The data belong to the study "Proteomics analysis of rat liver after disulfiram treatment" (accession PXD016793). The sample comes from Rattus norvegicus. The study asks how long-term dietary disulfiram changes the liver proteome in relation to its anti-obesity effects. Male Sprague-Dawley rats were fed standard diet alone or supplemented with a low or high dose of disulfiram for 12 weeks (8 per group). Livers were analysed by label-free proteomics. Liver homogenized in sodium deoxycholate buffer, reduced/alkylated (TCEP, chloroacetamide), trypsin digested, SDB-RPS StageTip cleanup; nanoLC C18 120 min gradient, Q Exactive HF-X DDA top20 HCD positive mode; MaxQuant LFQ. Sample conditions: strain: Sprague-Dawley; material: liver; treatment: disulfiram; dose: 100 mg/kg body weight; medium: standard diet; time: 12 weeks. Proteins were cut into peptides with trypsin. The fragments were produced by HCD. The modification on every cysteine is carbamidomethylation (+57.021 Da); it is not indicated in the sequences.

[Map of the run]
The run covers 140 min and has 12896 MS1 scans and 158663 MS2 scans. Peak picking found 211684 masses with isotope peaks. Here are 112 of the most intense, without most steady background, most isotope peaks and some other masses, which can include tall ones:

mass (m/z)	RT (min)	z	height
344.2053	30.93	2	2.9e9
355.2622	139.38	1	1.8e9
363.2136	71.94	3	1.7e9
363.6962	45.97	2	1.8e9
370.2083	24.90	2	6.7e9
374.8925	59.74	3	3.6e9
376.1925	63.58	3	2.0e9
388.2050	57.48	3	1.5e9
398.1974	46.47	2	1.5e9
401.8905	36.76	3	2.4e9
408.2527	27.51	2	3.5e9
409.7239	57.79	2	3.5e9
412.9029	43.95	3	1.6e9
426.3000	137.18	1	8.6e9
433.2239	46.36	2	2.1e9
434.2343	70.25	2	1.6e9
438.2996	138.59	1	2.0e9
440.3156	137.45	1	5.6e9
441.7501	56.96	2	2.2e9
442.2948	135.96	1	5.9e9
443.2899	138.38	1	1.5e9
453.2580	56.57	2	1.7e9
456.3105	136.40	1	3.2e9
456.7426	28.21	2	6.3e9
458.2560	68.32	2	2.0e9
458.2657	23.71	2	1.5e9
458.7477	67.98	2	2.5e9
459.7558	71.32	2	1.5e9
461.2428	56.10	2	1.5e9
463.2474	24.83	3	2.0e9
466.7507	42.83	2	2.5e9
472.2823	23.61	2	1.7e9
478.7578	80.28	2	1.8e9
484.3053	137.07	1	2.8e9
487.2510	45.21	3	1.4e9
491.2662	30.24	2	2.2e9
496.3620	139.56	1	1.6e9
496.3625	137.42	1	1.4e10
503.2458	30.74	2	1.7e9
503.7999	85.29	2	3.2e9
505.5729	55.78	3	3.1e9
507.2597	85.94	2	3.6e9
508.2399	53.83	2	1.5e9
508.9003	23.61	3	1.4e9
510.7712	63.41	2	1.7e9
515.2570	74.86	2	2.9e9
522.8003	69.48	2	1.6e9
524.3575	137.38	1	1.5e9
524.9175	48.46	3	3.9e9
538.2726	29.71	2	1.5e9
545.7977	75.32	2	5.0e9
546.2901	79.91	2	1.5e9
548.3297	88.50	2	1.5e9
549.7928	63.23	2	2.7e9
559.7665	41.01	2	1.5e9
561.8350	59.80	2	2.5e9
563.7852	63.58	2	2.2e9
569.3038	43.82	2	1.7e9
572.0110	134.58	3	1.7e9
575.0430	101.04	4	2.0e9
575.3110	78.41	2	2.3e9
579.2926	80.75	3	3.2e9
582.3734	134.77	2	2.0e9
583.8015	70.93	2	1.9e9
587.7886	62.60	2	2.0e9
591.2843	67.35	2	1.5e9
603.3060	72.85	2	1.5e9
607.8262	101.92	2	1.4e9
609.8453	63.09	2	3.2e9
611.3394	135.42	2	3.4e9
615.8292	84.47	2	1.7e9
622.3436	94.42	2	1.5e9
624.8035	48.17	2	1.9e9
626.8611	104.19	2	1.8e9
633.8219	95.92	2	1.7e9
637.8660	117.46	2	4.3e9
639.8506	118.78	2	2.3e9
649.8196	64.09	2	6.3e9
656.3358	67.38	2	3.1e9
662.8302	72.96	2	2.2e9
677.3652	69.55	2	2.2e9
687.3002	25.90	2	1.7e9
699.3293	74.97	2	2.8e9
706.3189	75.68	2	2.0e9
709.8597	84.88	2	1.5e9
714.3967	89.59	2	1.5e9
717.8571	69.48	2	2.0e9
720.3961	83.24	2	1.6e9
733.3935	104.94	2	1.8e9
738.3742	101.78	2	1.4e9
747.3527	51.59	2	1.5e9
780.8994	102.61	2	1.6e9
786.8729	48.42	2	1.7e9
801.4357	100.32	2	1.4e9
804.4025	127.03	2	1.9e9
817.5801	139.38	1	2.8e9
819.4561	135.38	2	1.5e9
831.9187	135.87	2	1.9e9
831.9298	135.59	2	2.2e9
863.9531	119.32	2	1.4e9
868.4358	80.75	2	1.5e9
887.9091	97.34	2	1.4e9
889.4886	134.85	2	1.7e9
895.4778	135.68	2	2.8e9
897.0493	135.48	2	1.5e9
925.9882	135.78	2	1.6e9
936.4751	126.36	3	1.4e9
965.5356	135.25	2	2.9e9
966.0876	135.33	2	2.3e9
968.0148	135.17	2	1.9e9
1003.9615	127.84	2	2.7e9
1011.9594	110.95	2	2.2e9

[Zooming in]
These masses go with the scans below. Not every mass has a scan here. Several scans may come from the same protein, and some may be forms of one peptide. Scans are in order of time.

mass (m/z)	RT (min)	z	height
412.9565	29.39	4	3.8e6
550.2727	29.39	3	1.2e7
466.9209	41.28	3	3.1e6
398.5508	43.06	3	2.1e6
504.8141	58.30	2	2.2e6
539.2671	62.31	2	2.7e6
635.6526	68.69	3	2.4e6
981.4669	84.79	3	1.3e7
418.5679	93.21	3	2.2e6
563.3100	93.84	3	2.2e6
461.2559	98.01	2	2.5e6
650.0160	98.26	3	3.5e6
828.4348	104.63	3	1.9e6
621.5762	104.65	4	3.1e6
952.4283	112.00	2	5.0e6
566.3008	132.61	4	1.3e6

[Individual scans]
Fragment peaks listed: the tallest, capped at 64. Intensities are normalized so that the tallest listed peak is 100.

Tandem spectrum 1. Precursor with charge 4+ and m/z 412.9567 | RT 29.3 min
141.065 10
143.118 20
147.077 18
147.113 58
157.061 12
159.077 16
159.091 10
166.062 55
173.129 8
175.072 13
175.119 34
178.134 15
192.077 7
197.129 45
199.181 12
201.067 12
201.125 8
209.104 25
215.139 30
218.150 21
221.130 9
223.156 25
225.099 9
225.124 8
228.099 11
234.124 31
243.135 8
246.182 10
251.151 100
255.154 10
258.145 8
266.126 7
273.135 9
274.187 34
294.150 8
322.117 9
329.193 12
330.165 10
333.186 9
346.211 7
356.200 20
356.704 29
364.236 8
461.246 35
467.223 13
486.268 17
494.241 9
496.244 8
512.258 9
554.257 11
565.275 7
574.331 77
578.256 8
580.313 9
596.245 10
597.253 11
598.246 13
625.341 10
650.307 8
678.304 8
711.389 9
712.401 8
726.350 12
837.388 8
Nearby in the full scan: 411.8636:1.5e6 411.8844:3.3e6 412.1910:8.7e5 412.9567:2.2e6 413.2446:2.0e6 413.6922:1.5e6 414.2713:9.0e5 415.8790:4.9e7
Assigned peaks: 147.113 (y1), 218.150 (y2), 346.211 (y4), 726.350 (y8), 496.244 (y10++), 243.135 (b2), 330.165 (b3), 201.125 (y2-NH3), 837.388 (y9-NH3), 225.124 (b2-H2O), 215.139 (a2)
Top hit: ELSSAVAHQGEGHGAAK, fairly high

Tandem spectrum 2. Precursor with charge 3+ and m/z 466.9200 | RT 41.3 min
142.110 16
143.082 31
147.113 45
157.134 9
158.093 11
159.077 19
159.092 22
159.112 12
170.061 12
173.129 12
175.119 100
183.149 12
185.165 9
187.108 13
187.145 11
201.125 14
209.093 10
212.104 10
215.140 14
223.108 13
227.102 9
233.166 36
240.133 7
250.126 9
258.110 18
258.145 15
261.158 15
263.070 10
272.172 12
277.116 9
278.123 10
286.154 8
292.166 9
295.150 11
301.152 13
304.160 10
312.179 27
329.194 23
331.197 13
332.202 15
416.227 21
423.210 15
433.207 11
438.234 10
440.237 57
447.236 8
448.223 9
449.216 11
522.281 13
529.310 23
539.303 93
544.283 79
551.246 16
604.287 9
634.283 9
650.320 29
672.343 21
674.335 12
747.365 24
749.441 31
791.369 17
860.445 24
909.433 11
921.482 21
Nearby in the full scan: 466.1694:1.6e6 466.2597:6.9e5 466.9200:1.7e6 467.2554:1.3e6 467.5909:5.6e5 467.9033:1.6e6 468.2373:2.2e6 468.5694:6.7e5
Assigned peaks: no assignments
Top hit: no peptide assigned

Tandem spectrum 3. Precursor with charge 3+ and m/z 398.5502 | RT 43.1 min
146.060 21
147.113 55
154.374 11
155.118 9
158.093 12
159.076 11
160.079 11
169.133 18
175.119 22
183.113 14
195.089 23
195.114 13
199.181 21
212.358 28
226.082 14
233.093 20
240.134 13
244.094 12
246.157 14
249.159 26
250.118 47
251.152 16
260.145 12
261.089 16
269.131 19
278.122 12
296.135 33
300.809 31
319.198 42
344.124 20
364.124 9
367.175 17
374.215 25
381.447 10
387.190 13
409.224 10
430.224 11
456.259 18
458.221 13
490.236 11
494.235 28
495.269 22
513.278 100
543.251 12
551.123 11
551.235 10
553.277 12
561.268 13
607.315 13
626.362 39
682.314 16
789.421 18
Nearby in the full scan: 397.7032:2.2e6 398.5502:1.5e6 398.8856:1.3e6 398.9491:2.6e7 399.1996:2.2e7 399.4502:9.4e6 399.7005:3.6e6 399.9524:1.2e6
Assigned peaks: 175.119 (y1), 246.157 (y2), 374.215 (y3), 251.152 (b2), 494.235 (b4), 607.315 (b5), 158.093 (y1-NH3), 456.259 (y4-NH3)
Top hit: LHDQLNVQAR, fairly high
Likely also present: MKETAENYLGHTAK [z=4] - 147.113 (y1), 260.145 (b2), 319.198 (y3), 490.236 (b4), 513.278 (y5), 561.268 (b5), 626.362 (y6)

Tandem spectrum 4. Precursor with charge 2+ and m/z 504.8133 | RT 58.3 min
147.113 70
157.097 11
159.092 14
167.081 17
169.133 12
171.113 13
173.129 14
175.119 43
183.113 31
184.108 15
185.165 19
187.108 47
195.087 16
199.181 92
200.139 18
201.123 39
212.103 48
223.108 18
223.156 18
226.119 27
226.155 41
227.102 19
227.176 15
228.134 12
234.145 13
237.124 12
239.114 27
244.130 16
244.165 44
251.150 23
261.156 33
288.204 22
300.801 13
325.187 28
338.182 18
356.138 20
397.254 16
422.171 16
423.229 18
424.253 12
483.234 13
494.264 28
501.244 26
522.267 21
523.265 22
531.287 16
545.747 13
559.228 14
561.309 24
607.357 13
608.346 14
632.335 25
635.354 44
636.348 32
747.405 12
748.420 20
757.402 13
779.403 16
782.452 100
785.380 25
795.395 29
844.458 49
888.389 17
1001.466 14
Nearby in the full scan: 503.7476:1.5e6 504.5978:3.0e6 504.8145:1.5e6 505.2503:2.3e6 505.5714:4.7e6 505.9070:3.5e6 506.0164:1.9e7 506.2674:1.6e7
Assigned peaks: 147.113 (y1), 397.254 (y3), 782.452 (y7), 227.176 (b2), 199.181 (a2)
Top hit: LIGSIQHLK, medium
Likely also present: GTFAHLSELHCDK [z=3] - 422.171 (y3), 559.228 (y4), 888.389 (y7), 1001.466 (y8)

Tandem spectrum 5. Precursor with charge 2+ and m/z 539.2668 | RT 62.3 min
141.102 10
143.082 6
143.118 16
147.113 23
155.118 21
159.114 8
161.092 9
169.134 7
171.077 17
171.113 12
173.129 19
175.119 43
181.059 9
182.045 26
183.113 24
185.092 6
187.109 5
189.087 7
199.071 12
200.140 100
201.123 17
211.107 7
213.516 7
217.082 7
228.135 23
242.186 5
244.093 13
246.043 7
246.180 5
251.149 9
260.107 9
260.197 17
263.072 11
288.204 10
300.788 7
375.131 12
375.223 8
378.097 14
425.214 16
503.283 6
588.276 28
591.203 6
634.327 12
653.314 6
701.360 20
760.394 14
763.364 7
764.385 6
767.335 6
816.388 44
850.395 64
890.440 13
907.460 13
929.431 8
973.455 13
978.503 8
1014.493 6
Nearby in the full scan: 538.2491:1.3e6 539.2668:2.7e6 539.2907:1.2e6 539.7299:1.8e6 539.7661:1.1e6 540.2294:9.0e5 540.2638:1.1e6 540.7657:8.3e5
Assigned peaks: 147.113 (y1), 260.197 (y2), 375.223 (y3), 503.283 (y4), 634.327 (y5), 763.364 (y6), 850.395 (y7), 228.135 (b2), 242.186 (y2-H2O), 211.107 (b2-NH3), 200.140 (a2), 375.131 (int. MQD)
Top hit: NLSEMQDLK, high
Likely also present: DM(ox)DLYSYR [z=2] - 175.119 (y1), 263.072 (b2), 378.097 (b3), 425.214 (y3), 588.276 (y4), 701.360 (y5), 816.388 (y6)

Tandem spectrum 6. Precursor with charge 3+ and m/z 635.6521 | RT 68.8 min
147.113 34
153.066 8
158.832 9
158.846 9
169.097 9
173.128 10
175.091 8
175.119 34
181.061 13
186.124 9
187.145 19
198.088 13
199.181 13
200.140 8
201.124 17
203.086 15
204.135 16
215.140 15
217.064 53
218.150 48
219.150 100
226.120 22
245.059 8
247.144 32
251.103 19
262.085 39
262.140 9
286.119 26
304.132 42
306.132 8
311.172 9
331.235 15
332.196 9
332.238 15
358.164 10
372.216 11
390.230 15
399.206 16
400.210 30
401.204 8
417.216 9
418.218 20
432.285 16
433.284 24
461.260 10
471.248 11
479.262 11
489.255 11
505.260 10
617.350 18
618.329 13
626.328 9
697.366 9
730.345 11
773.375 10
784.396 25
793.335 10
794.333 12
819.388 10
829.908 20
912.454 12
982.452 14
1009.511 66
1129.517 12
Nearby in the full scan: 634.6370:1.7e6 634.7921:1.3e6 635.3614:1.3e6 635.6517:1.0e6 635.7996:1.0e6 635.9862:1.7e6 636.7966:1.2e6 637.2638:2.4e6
Assigned peaks: no assignments
Top hit: no reliable match
Some peaks fit a peptide that may have been co-isolated: M(ox)NPQSAFFQGK [z=2] - 147.113 (y1), 204.135 (y2), 262.085 (b2), 479.262 (y4), 626.328 (y5), 697.366 (y6), 784.396 (y7), 912.454 (y8), 1009.511 (y9)

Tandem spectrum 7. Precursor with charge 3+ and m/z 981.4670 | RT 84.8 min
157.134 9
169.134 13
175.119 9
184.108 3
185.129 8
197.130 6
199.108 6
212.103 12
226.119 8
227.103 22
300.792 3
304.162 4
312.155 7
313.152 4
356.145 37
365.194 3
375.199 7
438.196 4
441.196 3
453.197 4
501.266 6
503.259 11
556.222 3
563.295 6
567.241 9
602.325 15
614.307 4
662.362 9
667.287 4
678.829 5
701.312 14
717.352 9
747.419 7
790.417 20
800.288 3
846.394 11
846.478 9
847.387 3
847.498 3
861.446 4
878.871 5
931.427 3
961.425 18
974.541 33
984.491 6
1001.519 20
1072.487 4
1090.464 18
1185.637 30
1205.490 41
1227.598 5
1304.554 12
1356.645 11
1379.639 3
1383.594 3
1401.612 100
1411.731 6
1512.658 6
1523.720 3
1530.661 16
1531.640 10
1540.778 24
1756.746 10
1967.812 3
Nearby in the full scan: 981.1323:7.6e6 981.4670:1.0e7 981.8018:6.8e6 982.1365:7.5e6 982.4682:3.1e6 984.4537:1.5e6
Assigned peaks: 175.119 (y1), 304.162 (y2), 375.199 (y3), 503.259 (y4), 602.325 (y5), 717.352 (y6), 846.394 (y7), 961.425 (y8), 1090.464 (y9), 1205.490 (y10), 1304.554 (y11), 1401.612 (y12), 701.312 (y12++), 1530.661 (y13), 1756.746 (y15), 878.871 (y15++), 185.129 (b2), 747.419 (b7), 846.478 (b8), 974.541 (b9), 1185.637 (b11), 1411.731 (b13), 1540.778 (b14), 1383.594 (y12-H2O), 1512.658 (y13-H2O), 157.134 (a2), 169.134 (int. PV-CO), 184.108 (int. PN-CO), 197.130 (int. PV), 199.108 (int. PE-CO), 212.103 (int. PN), 226.119 (int. PQ), 227.103 (int. PE), 312.155 (int. PVD), 313.152 (int. PQS), 356.145 (int. PEE), 365.194 (int. HVQ), 438.196 (int. PNPE), 441.196 (int. EPVD), 453.197 (int. PEEP), 556.222 (int. PVDED), 563.295 (int. PQSLH), 567.241 (int. PNPEE), 662.362 (int. PQSLHV)
Top hit: IAPQSLHVQPNPEEPVDEDEDVQAER selected as M+1, high

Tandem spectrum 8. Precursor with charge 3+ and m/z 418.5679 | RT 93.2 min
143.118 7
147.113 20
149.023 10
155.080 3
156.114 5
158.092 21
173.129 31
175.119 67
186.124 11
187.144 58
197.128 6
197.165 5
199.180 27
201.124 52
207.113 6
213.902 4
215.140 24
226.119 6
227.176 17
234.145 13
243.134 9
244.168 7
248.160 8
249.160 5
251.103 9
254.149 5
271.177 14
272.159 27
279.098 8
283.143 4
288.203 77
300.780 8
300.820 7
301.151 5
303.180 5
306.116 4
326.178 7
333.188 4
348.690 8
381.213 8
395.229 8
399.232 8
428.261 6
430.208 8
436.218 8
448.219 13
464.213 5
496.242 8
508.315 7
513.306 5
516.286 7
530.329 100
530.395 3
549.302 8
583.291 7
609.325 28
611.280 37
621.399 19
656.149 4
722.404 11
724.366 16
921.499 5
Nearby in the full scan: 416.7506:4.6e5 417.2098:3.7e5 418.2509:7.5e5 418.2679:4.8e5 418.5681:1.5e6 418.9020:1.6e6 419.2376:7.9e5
Assigned peaks: 175.119 (y1), 288.203 (y2), 530.329 (y4), 921.499 (y7), 333.188 (b3), 448.219 (b4), 611.280 (b5), 724.366 (b6), 158.092 (y1-NH3), 271.177 (y2-NH3), 399.232 (y3-H2O), 513.306 (y4-NH3), 395.229 (y6-NH3++), 430.208 (b4-H2O), 583.291 (a5), 186.124 (int. GK), 199.180 (int. IL-CO), 215.140 (int. LE-CO), 227.176 (int. IL), 243.134 (int. LE), 251.103 (int. DY-CO), 279.098 (int. DY), 301.151 (int. GKD), 464.213 (int. GKDY)
Top hit: FGKDYILELR, fairly high

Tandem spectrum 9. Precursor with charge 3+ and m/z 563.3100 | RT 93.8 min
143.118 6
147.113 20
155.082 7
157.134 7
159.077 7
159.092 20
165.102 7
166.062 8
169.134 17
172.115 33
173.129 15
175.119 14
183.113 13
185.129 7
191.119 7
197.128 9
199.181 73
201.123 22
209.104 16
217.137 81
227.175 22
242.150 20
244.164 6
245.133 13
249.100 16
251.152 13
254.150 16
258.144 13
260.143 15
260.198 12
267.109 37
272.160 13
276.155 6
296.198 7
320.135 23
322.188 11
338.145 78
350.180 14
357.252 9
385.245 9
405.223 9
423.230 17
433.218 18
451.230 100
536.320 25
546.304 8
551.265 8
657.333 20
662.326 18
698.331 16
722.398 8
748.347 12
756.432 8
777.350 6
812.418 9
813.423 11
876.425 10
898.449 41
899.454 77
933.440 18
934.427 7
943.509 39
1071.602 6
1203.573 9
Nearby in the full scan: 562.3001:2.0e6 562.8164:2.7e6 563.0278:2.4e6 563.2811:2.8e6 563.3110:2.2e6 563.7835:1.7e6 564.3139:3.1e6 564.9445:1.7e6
Assigned peaks: 147.113 (y1), 260.198 (y2), 1071.602 (y10), 722.398 (y14++), 245.133 (b2), 943.509 (b9), 217.137 (a2)
Top hit: MIAGIMKPTAGEVELK, fairly high

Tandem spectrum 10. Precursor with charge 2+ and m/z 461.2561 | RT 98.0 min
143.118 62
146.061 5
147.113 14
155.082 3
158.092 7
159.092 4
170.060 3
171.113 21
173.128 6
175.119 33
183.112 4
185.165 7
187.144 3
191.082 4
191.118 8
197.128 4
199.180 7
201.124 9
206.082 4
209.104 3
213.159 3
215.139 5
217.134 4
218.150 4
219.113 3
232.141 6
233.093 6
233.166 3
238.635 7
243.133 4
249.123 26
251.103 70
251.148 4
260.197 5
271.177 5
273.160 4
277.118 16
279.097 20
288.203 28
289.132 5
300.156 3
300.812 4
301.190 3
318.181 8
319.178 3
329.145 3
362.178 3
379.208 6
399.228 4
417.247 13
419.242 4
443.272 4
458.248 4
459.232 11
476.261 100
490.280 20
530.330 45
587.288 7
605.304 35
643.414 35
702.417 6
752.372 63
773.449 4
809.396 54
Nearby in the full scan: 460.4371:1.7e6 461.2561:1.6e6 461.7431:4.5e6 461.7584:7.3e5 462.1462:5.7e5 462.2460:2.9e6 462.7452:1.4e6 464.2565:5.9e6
Relative to scan 8, the neutral mass is about 332.18 Da lighter. Shared peaks include that scan's y1, y2 and y4. Shifted by that mass: scan 8's b5 to 279.097 (b2 here).
Assigned peaks: 175.119 (y1), 288.203 (y2), 417.247 (y3), 530.330 (y4), 643.414 (y5), 279.097 (b2), 158.092 (y1-NH3), 271.177 (y2-NH3), 251.103 (a2)
Top hit: DYILELR, high

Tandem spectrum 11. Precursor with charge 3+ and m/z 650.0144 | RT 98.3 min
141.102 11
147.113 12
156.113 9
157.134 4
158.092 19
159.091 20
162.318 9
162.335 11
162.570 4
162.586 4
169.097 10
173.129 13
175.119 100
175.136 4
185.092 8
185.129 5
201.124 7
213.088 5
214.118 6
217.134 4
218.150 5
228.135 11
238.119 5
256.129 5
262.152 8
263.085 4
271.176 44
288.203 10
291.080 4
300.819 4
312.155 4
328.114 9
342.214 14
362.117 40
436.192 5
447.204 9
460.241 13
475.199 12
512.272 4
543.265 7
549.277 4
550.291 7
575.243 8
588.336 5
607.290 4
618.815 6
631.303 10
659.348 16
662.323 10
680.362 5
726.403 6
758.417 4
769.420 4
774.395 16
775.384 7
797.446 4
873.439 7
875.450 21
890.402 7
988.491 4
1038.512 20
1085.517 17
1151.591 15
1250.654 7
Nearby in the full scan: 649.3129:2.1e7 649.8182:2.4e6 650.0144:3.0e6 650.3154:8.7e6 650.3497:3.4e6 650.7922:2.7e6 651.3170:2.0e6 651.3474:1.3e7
Assigned peaks: 147.113 (y1), 460.241 (y4), 588.336 (y5), 774.395 (y7), 875.450 (y8), 1038.512 (y9), 1151.591 (y10), 1250.654 (y11), 169.097 (b2), 256.129 (b3), 797.446 (b8), 238.119 (b3-H2O), 680.362 (b7-H2O), 141.102 (a2), 228.135 (a3)
Top hit: APSIETVVLYTGEKPSEK, high

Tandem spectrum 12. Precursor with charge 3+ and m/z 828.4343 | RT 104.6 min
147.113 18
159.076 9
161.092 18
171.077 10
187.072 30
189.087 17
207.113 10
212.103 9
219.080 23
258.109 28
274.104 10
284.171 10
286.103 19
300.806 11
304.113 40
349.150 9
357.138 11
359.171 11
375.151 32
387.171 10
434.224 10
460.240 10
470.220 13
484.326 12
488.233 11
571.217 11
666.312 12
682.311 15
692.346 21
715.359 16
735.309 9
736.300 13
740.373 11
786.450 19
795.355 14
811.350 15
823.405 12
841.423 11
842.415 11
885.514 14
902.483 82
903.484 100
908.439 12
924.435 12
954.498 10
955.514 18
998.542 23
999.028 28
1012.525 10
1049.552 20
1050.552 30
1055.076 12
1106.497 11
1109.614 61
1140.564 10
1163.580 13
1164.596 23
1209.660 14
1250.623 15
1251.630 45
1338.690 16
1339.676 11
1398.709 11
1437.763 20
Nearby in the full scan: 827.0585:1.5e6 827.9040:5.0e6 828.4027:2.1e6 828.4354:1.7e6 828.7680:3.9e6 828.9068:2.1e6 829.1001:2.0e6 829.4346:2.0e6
Assigned peaks: 147.113 (y1), 284.171 (y2), 715.359 (y6), 1109.614 (y10), 998.542 (y18++), 1055.076 (y19++), 189.087 (b2), 304.113 (b3), 375.151 (b4), 488.233 (b5), 171.077 (b2-H2O), 286.103 (b3-H2O), 357.138 (b4-H2O), 470.220 (b5-H2O), 161.092 (a2), 460.240 (a5), 274.104 (int. SDA)
Top hit: TSDALSTVNLDEKPAIIASCLHK, fairly high
Likely also present: EGAFSNFPISEETVK [z=2] - 187.072 (b2), 258.109 (b3), 692.346 (y6), 902.483 (y8), 1049.552 (y9), 1250.623 (y11)

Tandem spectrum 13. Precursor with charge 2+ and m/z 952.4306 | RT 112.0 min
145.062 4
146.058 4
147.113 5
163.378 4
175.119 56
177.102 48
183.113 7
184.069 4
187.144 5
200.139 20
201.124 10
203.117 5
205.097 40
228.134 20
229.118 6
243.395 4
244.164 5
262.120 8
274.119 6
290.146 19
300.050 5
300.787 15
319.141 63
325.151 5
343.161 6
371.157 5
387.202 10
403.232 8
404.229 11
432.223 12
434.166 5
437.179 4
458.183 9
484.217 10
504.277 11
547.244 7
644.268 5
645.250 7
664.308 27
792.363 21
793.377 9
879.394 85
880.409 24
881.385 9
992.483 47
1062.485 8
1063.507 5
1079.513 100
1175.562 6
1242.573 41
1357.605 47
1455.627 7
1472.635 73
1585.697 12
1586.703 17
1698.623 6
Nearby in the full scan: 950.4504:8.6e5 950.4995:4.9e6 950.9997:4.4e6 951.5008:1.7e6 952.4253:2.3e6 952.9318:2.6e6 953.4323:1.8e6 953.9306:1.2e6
Assigned peaks: 175.119 (y1), 290.146 (y2), 403.232 (y3), 504.277 (y4), 664.308 (y5), 792.363 (y6), 879.394 (y7), 992.483 (y8), 1079.513 (y9), 1242.573 (y10), 1357.605 (y11), 1472.635 (y12), 1585.697 (y13), 205.097 (b2), 319.141 (b3), 432.223 (b4), 547.244 (b5), 1062.485 (y9-NH3), 644.268 (b6-H2O), 645.250 (b6-NH3), 177.102 (a2), 404.229 (a4), 183.113 (int. SL-H2O), 200.139 (int. NL-CO), 201.124 (int. SL), 228.134 (int. NL), 229.118 (int. LD), 262.120 (int. FN), 343.161 (int. NLD), 1586.703 (y13 M+1)
Top hit: GFNLDDYSLSQCTLDR, high

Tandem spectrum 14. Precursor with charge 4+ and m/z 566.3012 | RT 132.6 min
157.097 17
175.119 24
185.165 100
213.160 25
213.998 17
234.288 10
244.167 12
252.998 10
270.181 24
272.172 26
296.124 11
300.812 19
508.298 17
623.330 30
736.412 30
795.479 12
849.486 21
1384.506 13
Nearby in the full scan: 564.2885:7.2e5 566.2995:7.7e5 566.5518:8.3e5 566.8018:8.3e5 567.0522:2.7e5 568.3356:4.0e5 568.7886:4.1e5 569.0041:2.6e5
Assigned peaks: 175.119 (y1), 272.172 (y2), 508.298 (y4), 623.330 (y5), 736.412 (y6), 849.486 (y7), 213.160 (b2), 270.181 (b3), 185.165 (a2), 157.097 (int. VG)
Top hit: IVGVPSEKDLDEMLLDHVPR, fairly high

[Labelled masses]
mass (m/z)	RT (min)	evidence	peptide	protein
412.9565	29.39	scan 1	ELSSAVAHQGEGHGAAK	Abca6
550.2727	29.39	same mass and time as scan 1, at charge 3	ELSSAVAHQGEGHGAAK	Abca6
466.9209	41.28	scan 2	unknown	-
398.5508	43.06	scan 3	LHDQLNVQAR	Abca6
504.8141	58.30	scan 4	LIGSIQHLK (uncertain)	Abca6, if the peptide is right
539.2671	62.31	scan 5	NLSEMQDLK	Abca6
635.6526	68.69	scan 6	unknown	-
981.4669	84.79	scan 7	IAPQSLHVQPNPEEPVDEDEDVQAER selected as M+1	Abca6
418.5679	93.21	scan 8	FGKDYILELR	Abca6
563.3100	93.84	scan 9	MIAGIMKPTAGEVELK	Abca6
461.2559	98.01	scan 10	DYILELR	Abca6
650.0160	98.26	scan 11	APSIETVVLYTGEKPSEK	Mrpl32
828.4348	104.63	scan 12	TSDALSTVNLDEKPAIIASCLHK	Abca6
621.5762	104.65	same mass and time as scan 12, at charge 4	TSDALSTVNLDEKPAIIASCLHK	Abca6
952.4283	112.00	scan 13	GFNLDDYSLSQCTLDR	Abca6
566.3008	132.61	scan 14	IVGVPSEKDLDEMLLDHVPR	Abca6

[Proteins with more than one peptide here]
- Scans 1, 3, 5, 7, 8, 9, 10, 12, 13 and 14: 10 peptides of ATP binding cassette subfamily A member 6 (Abca6, M0R890). These scans cover residues 105-124, 545-553, 1235-1260, 1263-1285, 1333-1365, 1412-1421, 1514-1523 and 1579-1594 of its 1627 residues. Scan 4 may belong here too.